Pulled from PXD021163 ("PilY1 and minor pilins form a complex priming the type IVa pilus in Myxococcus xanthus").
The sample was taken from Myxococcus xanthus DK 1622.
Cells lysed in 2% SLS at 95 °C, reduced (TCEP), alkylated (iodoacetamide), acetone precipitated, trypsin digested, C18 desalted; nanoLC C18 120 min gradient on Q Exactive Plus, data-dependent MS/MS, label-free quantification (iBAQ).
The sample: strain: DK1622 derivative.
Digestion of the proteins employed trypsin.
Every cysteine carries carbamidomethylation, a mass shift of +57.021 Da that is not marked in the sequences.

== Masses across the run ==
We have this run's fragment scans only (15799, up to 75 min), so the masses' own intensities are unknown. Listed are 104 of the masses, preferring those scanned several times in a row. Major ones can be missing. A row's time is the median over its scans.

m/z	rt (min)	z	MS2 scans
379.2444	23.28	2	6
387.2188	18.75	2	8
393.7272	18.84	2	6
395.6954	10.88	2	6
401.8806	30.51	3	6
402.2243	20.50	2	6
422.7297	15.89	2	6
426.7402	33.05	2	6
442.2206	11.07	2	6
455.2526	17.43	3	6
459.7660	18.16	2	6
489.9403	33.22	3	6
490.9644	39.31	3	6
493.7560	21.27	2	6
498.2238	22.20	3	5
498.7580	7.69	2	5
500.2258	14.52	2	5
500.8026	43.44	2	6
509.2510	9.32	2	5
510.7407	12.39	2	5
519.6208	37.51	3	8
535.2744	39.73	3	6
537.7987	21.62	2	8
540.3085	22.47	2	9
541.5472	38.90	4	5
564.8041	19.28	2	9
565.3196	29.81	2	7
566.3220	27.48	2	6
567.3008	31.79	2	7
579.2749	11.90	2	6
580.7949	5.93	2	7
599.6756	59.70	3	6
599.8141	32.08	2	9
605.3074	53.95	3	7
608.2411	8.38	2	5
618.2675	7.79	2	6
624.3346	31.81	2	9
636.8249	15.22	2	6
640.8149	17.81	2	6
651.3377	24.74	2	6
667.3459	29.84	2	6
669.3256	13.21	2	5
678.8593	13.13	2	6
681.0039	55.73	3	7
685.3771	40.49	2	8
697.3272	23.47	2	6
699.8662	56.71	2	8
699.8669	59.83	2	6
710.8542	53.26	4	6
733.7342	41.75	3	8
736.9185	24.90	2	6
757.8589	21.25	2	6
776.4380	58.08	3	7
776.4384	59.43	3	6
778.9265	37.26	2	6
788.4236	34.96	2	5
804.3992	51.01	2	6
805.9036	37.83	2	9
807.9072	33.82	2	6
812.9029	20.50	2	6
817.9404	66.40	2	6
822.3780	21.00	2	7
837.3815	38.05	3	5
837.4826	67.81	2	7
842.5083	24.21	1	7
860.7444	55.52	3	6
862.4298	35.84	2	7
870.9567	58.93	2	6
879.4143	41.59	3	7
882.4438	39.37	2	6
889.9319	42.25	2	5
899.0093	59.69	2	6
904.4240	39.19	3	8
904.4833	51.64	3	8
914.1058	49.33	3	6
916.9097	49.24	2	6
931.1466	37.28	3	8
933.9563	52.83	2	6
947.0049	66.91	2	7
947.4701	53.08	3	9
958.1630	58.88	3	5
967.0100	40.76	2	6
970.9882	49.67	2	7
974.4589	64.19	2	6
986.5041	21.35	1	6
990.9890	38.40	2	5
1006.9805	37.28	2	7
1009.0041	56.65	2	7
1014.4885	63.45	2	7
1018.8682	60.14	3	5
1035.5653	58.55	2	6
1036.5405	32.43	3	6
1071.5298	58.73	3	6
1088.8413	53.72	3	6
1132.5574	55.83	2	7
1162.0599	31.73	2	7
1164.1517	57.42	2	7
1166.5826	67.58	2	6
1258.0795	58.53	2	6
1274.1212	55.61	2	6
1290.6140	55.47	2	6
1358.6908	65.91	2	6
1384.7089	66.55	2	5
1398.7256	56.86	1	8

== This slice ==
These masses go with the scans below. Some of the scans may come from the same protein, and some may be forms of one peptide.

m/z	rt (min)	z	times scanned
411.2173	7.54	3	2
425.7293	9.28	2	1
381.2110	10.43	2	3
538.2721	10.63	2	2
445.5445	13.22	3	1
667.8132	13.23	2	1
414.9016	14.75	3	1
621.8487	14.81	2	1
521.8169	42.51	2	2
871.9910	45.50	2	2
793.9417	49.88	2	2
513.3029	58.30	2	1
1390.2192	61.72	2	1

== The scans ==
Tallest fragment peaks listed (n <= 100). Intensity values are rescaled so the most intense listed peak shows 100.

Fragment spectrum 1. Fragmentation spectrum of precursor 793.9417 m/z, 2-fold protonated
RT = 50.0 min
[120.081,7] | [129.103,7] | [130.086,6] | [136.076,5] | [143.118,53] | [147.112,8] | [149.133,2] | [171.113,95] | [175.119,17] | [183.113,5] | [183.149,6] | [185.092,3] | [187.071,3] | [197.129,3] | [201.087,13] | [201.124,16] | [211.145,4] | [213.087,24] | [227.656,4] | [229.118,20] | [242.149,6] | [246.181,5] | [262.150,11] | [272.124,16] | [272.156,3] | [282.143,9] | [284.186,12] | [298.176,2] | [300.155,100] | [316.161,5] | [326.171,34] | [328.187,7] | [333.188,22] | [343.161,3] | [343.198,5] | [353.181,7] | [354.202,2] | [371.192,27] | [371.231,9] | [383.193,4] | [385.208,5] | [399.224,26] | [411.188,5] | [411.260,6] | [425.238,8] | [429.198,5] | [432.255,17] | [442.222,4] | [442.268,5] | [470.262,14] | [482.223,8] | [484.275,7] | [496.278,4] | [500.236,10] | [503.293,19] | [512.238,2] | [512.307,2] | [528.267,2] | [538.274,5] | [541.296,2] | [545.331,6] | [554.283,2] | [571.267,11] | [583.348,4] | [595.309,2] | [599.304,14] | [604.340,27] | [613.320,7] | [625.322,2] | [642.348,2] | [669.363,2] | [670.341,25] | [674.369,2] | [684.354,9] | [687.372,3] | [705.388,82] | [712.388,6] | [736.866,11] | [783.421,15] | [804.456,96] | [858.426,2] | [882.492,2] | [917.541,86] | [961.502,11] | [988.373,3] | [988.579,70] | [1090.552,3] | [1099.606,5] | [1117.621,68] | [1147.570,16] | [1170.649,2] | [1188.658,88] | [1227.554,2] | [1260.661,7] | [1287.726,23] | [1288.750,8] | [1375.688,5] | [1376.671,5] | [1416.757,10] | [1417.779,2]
Fragment assignments:
mz,ion
143.118,a2
171.113,b2
175.119,y1
183.113,VT-18 internal
201.087,AE internal
201.124,VT internal
229.118,VE internal
242.149,AVA internal
262.150,y2
272.124,AEA internal
282.143,b3-18
300.155,b3
316.161,y3-17
328.187,VEV internal
333.188,y3
343.198,TAVA internal
371.192,VAEA internal
371.231,a4
385.208,AEAL internal
399.224,b4
429.198,EVAE internal
432.255,y4
442.268,a5
470.262,b5
503.293,y5
599.304,b6
604.340,y6
642.348,a7
670.341,b7
687.372,y7-18
705.388,y7
783.421,b8
804.456,y8
882.492,b9
917.541,y9
988.579,y10
1099.606,y11-18
1117.621,y11
1170.649,y12-18
1188.658,y12
1287.726,y13
1416.757,y14
Likeliest peptide: AVEVAEALVTTAVASR
Confidence: 99%
Other possibilities: -
Source protein: Efflux transporter, HAE1 family, outer membrane efflux protein (MXAN_5030, Q1D2D8)

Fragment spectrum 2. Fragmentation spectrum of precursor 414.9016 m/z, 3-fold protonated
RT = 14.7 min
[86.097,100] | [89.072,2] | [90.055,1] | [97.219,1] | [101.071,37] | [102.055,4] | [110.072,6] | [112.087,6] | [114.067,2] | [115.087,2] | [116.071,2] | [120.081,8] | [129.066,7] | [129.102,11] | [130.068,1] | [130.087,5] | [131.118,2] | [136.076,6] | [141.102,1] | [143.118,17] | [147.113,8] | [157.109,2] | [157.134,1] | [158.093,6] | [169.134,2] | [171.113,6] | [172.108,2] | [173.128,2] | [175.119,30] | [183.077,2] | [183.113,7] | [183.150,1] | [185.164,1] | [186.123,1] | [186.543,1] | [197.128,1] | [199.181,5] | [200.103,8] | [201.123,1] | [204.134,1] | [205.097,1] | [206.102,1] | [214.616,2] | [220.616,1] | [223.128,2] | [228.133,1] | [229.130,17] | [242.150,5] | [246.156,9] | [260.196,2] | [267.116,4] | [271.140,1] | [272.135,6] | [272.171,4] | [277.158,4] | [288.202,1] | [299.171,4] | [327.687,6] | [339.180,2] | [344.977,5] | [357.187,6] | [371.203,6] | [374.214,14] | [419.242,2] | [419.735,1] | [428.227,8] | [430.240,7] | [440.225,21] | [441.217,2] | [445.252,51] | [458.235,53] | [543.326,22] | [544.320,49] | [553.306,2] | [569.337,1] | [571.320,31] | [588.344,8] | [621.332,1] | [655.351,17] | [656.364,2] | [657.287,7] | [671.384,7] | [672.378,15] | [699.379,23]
Fragment assignments:
mz,ion
86.097,Imm-L/I
101.071,Imm-Q
112.087,Imm-R-17
143.118,VA-28 internal
157.109,y1-18
158.093,y1-17
171.113,VA internal
172.108,AQ-28 internal
173.128,SI-28 internal
175.119,y1
183.113,SI-18 internal
200.103,AQ internal
201.123,SI internal
214.616,y4-17(2+)
220.616,b4-18(2+)
223.128,y4(2+)
228.133,QV internal
229.130,y2-17
242.150,IQ internal
246.156,y2
271.140,AQA internal
272.135,b2
277.158,b5-18(2+)
299.171,QVA internal
357.187,y3-17
371.203,b3
374.214,y3
428.227,y4-17
430.240,a4
440.225,b4-18
445.252,y4
458.235,b4
543.326,a5
544.320,y5
553.306,b5-18
571.320,b5
655.351,y6-17
671.384,a6
672.378,y6
699.379,b6
Likeliest peptide: RDVSIQVAQAR
Confidence: 99%
Other possibilities: -
Source protein: Efflux transporter, HAE1 family, outer membrane efflux protein (MXAN_5030, Q1D2D8)

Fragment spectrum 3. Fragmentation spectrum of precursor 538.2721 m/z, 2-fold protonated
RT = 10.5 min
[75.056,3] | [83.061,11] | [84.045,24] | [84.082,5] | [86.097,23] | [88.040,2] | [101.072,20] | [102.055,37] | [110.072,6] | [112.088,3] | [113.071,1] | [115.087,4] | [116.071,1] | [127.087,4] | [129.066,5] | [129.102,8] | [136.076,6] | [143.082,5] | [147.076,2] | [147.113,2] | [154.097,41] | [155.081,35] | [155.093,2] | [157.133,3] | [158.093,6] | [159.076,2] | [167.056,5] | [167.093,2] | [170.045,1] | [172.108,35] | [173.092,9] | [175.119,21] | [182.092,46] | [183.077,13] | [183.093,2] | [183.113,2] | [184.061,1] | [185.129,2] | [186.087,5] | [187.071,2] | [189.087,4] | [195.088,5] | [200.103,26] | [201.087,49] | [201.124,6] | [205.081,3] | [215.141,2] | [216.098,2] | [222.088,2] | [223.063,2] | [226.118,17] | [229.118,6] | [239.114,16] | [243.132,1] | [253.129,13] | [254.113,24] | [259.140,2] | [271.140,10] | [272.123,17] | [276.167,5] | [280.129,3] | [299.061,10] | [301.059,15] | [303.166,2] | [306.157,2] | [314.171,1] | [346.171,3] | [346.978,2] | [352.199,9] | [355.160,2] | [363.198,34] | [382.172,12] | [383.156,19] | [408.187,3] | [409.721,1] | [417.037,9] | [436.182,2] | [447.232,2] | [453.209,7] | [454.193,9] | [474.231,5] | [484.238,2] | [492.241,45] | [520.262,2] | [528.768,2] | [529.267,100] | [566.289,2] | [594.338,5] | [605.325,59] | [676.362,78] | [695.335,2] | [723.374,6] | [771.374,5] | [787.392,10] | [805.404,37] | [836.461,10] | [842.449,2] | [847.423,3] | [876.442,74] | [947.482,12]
Fragment assignments:
mz,ion
84.045,Imm-E-18
86.097,Imm-L/I
101.072,a1
102.055,Imm-E
112.088,Imm-R-17
115.087,AA-28 internal
143.082,AA internal
157.133,AL-28 internal
158.093,y1-17
172.108,a2
173.092,AE-28 internal
175.119,y1
182.092,b2-18
183.077,b2-17
183.093,b2-18 13C
185.129,AL internal
189.087,ST internal
200.103,b2
201.087,AE internal
215.141,LE-28 internal
243.132,LE internal
253.129,b3-18
254.113,b3-17
259.140,y2-17
271.140,b3
272.123,AAE internal
276.167,y2
303.166,y5(2+)
314.171,EAL internal
346.171,y3-17
363.198,y3
382.172,b4-18
383.156,b4-17
453.209,b5-18
454.193,b5-17
474.231,y4-18
492.241,y4
529.267,precursor-18(2+)
566.289,b6-18
605.325,y5
676.362,y6
695.335,b7-18
787.392,y7-18
805.404,y7
876.442,y8
947.482,y9
Likeliest peptide: QAAEALESTR
Confidence: 99%
Other possibilities: -
Source protein: Efflux transporter, HAE1 family, outer membrane efflux protein (MXAN_5030, Q1D2D8)

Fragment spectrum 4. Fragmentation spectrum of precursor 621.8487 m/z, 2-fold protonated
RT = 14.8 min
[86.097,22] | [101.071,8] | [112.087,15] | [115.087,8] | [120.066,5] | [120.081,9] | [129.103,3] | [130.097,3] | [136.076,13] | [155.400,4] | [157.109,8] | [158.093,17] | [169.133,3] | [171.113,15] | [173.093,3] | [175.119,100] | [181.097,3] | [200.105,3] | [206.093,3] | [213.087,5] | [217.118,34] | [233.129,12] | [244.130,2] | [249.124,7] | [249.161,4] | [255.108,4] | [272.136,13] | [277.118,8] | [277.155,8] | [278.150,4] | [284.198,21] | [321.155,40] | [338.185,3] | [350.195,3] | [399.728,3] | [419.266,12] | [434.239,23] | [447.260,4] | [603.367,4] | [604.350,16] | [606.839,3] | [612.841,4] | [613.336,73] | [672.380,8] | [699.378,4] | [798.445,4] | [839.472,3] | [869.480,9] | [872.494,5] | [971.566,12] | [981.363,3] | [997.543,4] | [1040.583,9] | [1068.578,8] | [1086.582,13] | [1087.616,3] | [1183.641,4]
Same neutral mass as scan 2, at another charge and at about the same time. Recurring here: that scan's b2, b6, y1 and y6.
Fragment assignments:
mz,ion
86.097,Imm-L/I
101.071,Imm-Q
112.087,Imm-R-17
157.109,y1-18
158.093,y1-17
171.113,VA internal
175.119,y1
200.105,AQ internal
255.108,b2-17
272.136,b2
277.155,b5-18(2+)
350.195,b6(2+)
399.728,b7(2+)
612.841,precursor-18(2+)
613.336,precursor-17(2+)
672.380,y6
699.378,b6
798.445,b7
869.480,b8
872.494,y8
971.566,y9
997.543,b9
1040.583,a10
1068.578,b10
1086.582,y10
Likeliest peptide: RDVSIQVAQAR
Confidence: 99%
Other possibilities: -
Source protein: Efflux transporter, HAE1 family, outer membrane efflux protein (MXAN_5030, Q1D2D8)

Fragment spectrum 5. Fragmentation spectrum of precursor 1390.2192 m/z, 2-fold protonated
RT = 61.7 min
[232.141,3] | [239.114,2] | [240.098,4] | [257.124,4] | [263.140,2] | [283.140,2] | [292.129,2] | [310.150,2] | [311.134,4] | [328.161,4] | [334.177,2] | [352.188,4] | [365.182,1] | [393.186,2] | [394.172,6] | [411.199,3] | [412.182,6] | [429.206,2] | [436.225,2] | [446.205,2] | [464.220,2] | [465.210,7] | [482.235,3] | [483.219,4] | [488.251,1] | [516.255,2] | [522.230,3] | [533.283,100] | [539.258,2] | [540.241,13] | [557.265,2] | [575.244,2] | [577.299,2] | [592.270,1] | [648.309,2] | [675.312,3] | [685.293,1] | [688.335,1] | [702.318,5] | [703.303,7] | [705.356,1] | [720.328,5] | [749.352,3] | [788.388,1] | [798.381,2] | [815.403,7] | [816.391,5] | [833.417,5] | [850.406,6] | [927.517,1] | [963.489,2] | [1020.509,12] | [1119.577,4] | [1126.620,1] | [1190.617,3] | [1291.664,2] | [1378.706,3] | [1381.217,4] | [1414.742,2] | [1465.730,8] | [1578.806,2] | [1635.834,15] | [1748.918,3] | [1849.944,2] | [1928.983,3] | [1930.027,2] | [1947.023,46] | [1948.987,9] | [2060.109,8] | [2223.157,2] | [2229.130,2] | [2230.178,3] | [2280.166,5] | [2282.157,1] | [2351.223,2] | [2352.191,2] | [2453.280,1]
Fragment assignments:
mz,ion
232.141,y2
239.114,b2-18
240.098,b2-17
257.124,b2
292.129,AGY internal
310.150,b3-18
311.134,b3-17
328.161,b3
334.177,GYL internal
411.199,b4-18
412.182,b4-17
429.206,b4
436.225,y4
482.235,b5-18
483.219,b5-17
516.255,y5-17
533.283,y5
539.258,b6-18
540.241,b6-17
557.265,b6
648.309,y6
702.318,b7-18
703.303,b7-17
720.328,b7
749.352,y7
815.403,b8-18
816.391,b8-17
833.417,b8
850.406,y8
963.489,y9
1020.509,y10
1119.577,y11
1190.617,y12
1291.664,y13
1378.706,y14
1381.217,precursor-18(2+)
1465.730,y15
1578.806,y16
1635.834,y17
1748.918,y18
1849.944,y19
1928.983,y20-18
1930.027,b20
1947.023,y20
2060.109,y21
2223.157,y22
2229.130,b23-18
2280.166,y23
2351.223,y24
Likeliest peptide: QQATAGYLPTLGLSSTAVGLTTDPGFGR
Confidence: 99%
Other possibilities: -
Source protein: Efflux transporter, HAE1 family, outer membrane efflux protein (MXAN_5030, Q1D2D8)

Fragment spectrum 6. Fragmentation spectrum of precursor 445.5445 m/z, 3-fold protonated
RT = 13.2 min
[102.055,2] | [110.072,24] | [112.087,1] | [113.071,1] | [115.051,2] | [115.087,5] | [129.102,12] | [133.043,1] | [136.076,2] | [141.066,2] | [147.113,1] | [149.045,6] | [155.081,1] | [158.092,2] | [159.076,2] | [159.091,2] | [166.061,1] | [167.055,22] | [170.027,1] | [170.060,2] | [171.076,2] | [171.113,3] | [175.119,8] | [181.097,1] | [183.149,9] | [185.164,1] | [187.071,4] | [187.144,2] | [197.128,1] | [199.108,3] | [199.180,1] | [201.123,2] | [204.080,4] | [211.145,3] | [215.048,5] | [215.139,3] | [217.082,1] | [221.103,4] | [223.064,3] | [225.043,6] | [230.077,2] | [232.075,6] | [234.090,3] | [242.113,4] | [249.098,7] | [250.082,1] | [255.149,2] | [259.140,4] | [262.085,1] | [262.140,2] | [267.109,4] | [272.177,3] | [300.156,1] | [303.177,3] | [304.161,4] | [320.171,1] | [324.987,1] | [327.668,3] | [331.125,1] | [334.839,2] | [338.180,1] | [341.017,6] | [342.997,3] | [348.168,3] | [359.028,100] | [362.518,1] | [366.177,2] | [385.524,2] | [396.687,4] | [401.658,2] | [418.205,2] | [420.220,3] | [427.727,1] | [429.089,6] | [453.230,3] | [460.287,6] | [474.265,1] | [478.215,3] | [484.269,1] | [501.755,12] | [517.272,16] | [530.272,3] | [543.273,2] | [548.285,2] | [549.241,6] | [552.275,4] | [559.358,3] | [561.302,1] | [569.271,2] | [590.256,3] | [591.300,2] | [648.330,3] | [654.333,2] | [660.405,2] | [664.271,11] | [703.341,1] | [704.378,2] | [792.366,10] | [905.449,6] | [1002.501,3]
Fragment assignments:
mz,ion
102.055,Imm-E
112.087,Imm-R-17
133.043,Imm-C(cam)
158.092,y1-17
175.119,y1
204.080,a2
232.075,b2
304.161,y2
327.668,b6-17(2+)
334.839,y8(3+)
396.687,y6(2+)
418.205,y3
453.230,y7(2+)
501.755,y8(2+)
543.273,y9-18(2+)
549.241,y4
552.275,y9(2+)
654.333,b6-17
664.271,y5
792.366,y6
905.449,y7
1002.501,y8
Likeliest peptide: ACTPLKDMNER
Confidence: 99%
Other possibilities: -
Source protein: Efflux transporter, HAE1 family, outer membrane efflux protein (MXAN_5030, Q1D2D8)
Probable second peptide in the scan: GELISEDK [z=2] - y1 147.113, b2 187.071, y2 262.140, b3 300.156, y4 478.215, y5 591.300, y6 704.378

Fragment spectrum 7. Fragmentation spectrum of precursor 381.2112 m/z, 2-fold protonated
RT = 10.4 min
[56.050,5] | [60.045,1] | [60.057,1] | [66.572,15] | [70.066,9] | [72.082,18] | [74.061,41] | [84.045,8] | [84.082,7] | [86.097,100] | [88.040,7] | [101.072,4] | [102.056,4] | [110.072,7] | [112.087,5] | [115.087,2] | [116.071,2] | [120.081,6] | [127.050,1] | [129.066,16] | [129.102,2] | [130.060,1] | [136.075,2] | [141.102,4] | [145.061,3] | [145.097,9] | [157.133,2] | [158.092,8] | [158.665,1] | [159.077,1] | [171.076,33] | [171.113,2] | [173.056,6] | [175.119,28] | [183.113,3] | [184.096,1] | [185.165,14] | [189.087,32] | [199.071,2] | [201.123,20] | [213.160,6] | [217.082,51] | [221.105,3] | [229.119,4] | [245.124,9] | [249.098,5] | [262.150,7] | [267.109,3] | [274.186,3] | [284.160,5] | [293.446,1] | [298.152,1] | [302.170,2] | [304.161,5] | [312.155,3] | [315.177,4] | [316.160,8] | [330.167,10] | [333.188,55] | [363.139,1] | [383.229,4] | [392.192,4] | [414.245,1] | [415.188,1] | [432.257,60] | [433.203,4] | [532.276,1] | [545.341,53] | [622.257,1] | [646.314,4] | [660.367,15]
Fragment assignments:
mz,ion
60.045,Imm-S
72.082,Imm-V
74.061,a1
86.097,Imm-L/I
88.040,Imm-D
112.087,Imm-R-17
158.092,y1-17
159.077,AS internal
171.113,VA internal
175.119,y1
185.165,LV-28 internal
189.087,a2
199.071,b2-18
201.123,DL-28 internal
213.160,LV internal
217.082,b2
229.119,DL internal
245.124,y2-17
262.150,y2
302.170,a3
312.155,b3-18
315.177,y3-18
316.160,y3-17
330.167,b3
333.188,y3
414.245,y4-18
432.257,y4
545.341,y5
660.367,y6
Likeliest peptide: TDLVASR
Confidence: 99%
Other possibilities: -
Source protein: Efflux transporter, HAE1 family, outer membrane efflux protein (MXAN_5030, Q1D2D8)

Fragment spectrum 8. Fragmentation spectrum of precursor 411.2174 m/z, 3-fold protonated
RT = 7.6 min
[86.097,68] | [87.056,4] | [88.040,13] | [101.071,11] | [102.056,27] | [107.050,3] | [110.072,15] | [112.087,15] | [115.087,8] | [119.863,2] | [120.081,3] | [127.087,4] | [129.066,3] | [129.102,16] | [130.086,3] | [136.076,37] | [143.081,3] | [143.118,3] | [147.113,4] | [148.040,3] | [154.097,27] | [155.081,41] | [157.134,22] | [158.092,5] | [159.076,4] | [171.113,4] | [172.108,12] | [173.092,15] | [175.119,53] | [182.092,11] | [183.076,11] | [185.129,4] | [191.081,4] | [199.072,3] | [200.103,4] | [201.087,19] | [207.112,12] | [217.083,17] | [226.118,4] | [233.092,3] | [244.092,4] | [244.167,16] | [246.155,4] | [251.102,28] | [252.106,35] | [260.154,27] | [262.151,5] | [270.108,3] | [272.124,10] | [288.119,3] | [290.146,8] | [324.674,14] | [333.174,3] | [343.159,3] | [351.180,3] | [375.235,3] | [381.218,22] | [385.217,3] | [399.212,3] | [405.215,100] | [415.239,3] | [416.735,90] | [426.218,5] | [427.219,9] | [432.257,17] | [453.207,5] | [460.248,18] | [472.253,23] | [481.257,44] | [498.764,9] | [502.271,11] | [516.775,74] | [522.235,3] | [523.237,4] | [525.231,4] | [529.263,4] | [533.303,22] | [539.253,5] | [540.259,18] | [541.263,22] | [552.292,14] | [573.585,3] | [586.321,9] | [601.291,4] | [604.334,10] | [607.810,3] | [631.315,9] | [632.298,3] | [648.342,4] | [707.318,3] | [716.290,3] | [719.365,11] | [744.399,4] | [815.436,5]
Relative to scan 3, this peptide measures about 156.10 Da heavier. Recurring here: that scan's b2 and y1. Shifted by that mass, divided by the ion's charge: that scan's y4 to 648.342 (y5 here), y5(2+) to 381.218 (y6(2+) here).
Fragment assignments:
mz,ion
86.097,Imm-L/I
101.071,a1
102.056,Imm-E
112.087,Imm-R-17
115.087,AA-28 internal
143.081,AA internal
157.134,AL-28 internal
158.092,y1-17
172.108,a2
173.092,AE-28 internal
175.119,y1
182.092,b2-18
183.076,b2-17
185.129,AL internal
199.072,ES-18 internal
200.103,b2
201.087,AE internal
217.083,ES internal
260.154,y4(2+)
272.124,AAE internal
324.674,y5(2+)
343.159,AAEA internal
381.218,y6(2+)
405.215,precursor-18(3+)
415.239,y3-17
416.735,y7(2+)
453.207,b5-18
472.253,y8-18(2+)
481.257,y8(2+)
502.271,y4-17
516.775,y9(2+)
529.263,b10(2+)
552.292,y10(2+)
631.315,y5-17
648.342,y5
744.399,y6-17
815.436,y7-17
Likeliest peptide: QAAEALESTRR
Confidence: 99%
Other possibilities: -
Source protein: Efflux transporter, HAE1 family, outer membrane efflux protein (MXAN_5030, Q1D2D8)

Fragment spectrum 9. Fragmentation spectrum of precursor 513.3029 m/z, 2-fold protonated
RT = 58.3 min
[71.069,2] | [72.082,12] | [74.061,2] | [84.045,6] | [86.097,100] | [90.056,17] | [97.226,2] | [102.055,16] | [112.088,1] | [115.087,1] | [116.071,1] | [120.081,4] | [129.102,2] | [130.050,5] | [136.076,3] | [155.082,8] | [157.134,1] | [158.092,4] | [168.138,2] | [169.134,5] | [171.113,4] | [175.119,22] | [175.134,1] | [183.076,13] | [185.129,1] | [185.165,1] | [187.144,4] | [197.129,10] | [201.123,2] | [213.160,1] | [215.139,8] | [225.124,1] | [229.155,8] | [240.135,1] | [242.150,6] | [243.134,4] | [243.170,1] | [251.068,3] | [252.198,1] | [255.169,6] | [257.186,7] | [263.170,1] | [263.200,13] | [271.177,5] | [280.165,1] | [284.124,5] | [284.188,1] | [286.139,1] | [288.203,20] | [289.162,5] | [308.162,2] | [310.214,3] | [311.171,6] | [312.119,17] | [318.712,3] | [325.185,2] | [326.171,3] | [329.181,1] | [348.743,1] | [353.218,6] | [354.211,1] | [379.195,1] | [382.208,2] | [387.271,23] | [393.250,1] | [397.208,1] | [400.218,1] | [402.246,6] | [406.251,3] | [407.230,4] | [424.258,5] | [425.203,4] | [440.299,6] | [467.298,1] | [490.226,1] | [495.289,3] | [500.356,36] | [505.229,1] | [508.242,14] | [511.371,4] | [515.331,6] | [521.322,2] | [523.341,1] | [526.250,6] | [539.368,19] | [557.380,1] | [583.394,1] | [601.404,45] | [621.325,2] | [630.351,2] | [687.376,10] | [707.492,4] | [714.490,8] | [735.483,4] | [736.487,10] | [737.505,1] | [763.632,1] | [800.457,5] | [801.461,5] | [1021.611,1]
Fragment assignments:
mz,ion
72.082,Imm-V
74.061,Imm-T
84.045,a1
86.097,Imm-L/I
102.055,Imm-E
112.088,Imm-R-17
155.082,a2
158.092,y1-17
175.119,y1
183.076,b2
185.165,LV-28 internal
187.144,LT-28 internal
197.129,LT-18 internal
213.160,LV internal
215.139,LT internal
225.124,EL-18 internal
243.134,EL internal
271.177,y2-17
284.124,a3
288.203,y2
312.119,b3
348.743,y6-18(2+)
387.271,y3
397.208,a4
425.203,b4
500.356,y4
508.242,b5-18
526.250,b5
583.394,y5-18
601.404,y5
621.325,b6-18
714.490,y6
Likeliest peptide: [Gln->pyro-Glu]-QAELTLVLR
Confidence: 99%
Other possibilities: -
Source protein: Efflux transporter, HAE1 family, outer membrane efflux protein (MXAN_5030, Q1D2D8)

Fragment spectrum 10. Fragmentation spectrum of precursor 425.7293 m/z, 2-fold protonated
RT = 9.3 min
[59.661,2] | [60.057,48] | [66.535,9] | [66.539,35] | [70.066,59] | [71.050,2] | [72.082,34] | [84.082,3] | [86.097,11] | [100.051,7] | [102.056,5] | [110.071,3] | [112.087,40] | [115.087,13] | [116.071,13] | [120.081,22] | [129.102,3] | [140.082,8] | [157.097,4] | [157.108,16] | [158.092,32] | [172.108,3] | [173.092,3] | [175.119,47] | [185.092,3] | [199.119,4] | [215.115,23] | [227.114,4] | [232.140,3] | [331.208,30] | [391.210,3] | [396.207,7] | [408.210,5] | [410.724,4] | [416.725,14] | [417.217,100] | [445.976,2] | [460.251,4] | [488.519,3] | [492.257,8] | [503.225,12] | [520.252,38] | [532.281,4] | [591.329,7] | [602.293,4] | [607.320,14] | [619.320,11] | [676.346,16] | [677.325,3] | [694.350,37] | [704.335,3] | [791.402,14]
Fragment assignments:
mz,ion
72.082,Imm-V
102.056,Imm-E
112.087,Imm-R-17
120.081,Imm-F
129.102,VG-28 internal
157.097,VG internal
157.108,y1-18
158.092,y1-17
175.119,y1
215.115,y2-17
227.114,b2-17
232.140,y2
331.208,y3
391.210,b3
416.725,precursor-18(2+)
417.217,precursor-17(2+)
460.251,y4
492.257,a4
503.225,b4-17
520.252,b4
591.329,a5
602.293,b5-17
607.320,y5
619.320,b5
676.346,b6
677.325,y6-17
694.350,y6
Likeliest peptide: RSFEVGR
Confidence: 99%
Other possibilities: -
Source protein: Efflux transporter, HAE1 family, outer membrane efflux protein (MXAN_5030, Q1D2D8)

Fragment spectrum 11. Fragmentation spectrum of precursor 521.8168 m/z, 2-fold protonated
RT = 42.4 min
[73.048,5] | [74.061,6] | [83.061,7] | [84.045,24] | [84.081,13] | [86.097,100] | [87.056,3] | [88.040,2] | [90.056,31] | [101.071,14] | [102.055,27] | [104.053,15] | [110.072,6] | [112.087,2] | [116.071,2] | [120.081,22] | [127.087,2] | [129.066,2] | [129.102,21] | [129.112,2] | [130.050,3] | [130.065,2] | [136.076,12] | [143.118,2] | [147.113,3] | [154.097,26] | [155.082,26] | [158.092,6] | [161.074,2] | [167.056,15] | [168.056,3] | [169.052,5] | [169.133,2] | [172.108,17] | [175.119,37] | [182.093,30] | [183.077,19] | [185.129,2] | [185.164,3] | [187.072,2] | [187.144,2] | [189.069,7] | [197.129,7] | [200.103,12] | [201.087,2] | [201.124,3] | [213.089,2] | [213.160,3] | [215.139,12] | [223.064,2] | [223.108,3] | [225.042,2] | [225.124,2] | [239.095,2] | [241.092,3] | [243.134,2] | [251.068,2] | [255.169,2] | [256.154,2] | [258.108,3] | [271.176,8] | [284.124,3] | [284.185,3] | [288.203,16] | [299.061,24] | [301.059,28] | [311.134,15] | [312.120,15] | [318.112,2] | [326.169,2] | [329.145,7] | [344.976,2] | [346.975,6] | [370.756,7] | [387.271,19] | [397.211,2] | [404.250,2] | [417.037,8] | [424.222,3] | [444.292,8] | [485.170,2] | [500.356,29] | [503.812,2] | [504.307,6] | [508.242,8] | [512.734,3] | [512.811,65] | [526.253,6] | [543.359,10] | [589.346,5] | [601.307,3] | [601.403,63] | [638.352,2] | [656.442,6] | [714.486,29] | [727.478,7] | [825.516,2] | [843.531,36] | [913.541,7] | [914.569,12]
Compared with scan 9, the neutral mass is about 17.03 Da heavier. The peaks in common include scan 9's y1, y2, y3, y4, y5 and y6. Moved by the same mass: scan 9's b2 to 200.103, b3 to 329.145.
Fragment assignments:
mz,ion
74.061,Imm-T
84.045,Imm-E-18
86.097,Imm-L/I
101.071,a1
102.055,Imm-E
112.087,Imm-R-17
158.092,y1-17
172.108,a2
175.119,y1
182.093,b2-18
183.077,b2-17
185.164,LV-28 internal
187.144,LT-28 internal
197.129,LT-18 internal
200.103,b2
201.087,AE internal
213.160,LV internal
215.139,LT internal
225.124,EL-18 internal
243.134,EL internal
271.176,y2-17
288.203,y2
311.134,b3-18
312.120,b3-17
329.145,b3
387.271,y3
424.222,b4-18
500.356,y4
512.811,precursor-18(2+)
526.253,b5-17
601.403,y5
638.352,b6-18
714.486,y6
825.516,y7-18
843.531,y7
914.569,y8
Likeliest peptide: QAELTLVLR
Confidence: 99%
Other possibilities: -
Source protein: Efflux transporter, HAE1 family, outer membrane efflux protein (MXAN_5030, Q1D2D8)

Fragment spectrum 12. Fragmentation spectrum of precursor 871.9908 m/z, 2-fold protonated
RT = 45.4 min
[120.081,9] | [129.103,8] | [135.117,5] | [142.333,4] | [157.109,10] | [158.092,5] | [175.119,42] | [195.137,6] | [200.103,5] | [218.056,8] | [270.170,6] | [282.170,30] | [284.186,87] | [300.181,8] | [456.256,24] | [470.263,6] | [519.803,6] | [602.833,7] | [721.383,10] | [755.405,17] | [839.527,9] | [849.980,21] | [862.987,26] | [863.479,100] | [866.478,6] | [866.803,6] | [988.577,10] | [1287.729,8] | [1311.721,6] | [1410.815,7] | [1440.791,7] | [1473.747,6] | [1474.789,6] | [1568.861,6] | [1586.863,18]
Against scan 1, this peptide measures about 156.10 Da heavier. The peaks in common include that scan's y1, y10 and y13. Moved by the same mass: scan 1's b3 to 456.256 (b4 here), b6 to 755.405 (b7 here).
Fragment assignments:
mz,ion
157.109,y1-18
158.092,y1-17
175.119,y1
456.256,b4
470.263,b9(2+)
519.803,b10(2+)
755.405,b7
862.987,precursor-18(2+)
863.479,precursor-17(2+)
988.577,y10
1287.729,y13
1311.721,b13
1410.815,b14
1568.861,b16
1586.863,y16
Likeliest peptide: RAVEVAEALVTTAVASR
Confidence: 99%
Other possibilities: -
Source protein: Efflux transporter, HAE1 family, outer membrane efflux protein (MXAN_5030, Q1D2D8)

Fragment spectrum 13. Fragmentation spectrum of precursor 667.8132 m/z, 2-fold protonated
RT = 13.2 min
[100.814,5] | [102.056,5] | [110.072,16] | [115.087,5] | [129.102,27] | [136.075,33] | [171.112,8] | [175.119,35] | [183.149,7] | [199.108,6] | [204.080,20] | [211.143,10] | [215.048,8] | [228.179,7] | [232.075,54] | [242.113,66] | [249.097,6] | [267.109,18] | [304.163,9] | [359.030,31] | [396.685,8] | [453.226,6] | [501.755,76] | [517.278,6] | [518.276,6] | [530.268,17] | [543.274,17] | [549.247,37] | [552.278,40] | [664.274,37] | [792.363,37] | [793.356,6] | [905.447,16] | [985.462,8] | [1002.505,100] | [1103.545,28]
Same neutral mass as scan 6, in a different charge state and at about the same time. Shared peaks include scan 6's y5, y6, y6(2+), y7, y7(2+), y8, y8(2+) and y9(2+).
Fragment assignments:
mz,ion
102.056,Imm-E
171.112,TP-28 internal
175.119,y1
183.149,PL-28 internal
199.108,TP internal
204.080,a2
211.143,PL internal
232.075,b2
304.163,y2
396.685,y6(2+)
453.226,y7(2+)
501.755,y8(2+)
543.274,y9-18(2+)
549.247,y4
552.278,y9(2+)
664.274,y5
792.363,y6
905.447,y7
985.462,y8-17
1002.505,y8
1103.545,y9
Likeliest peptide: ACTPLKDMNER
Confidence: 99%
Other possibilities: -
Source protein: Efflux transporter, HAE1 family, outer membrane efflux protein (MXAN_5030, Q1D2D8)

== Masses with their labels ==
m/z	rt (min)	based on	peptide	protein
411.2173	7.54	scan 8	QAAEALESTRR	Efflux transporter, HAE1 family, outer membrane efflux protein (Q1D2D8)
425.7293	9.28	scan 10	RSFEVGR	Efflux transporter, HAE1 family, outer membrane efflux protein (Q1D2D8)
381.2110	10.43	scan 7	TDLVASR	Efflux transporter, HAE1 family, outer membrane efflux protein (Q1D2D8)
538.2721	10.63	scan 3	QAAEALESTR	Efflux transporter, HAE1 family, outer membrane efflux protein (Q1D2D8)
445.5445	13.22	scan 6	ACTPLKDMNER	Efflux transporter, HAE1 family, outer membrane efflux protein (Q1D2D8)
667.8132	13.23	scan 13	ACTPLKDMNER	Efflux transporter, HAE1 family, outer membrane efflux protein (Q1D2D8)
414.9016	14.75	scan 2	RDVSIQVAQAR	Efflux transporter, HAE1 family, outer membrane efflux protein (Q1D2D8)
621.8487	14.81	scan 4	RDVSIQVAQAR	Efflux transporter, HAE1 family, outer membrane efflux protein (Q1D2D8)
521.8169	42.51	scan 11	QAELTLVLR	Efflux transporter, HAE1 family, outer membrane efflux protein (Q1D2D8)
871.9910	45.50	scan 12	RAVEVAEALVTTAVASR	Efflux transporter, HAE1 family, outer membrane efflux protein (Q1D2D8)
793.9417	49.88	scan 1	AVEVAEALVTTAVASR	Efflux transporter, HAE1 family, outer membrane efflux protein (Q1D2D8)
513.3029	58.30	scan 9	[Gln->pyro-Glu]-QAELTLVLR	Efflux transporter, HAE1 family, outer membrane efflux protein (Q1D2D8)
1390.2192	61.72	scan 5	QQATAGYLPTLGLSSTAVGLTTDPGFGR	Efflux transporter, HAE1 family, outer membrane efflux protein (Q1D2D8)

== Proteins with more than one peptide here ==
- Scans 1, 2, 3, 4, 5, 6, 7, 8, 9, 10, 11, 12 and 13: 10 peptides of Efflux transporter, HAE1 family, outer membrane efflux protein (MXAN_5030, Q1D2D8). These scans cover residues 276-293, 304-331, 364-401, 413-419 and 434-442 of its 462 residues.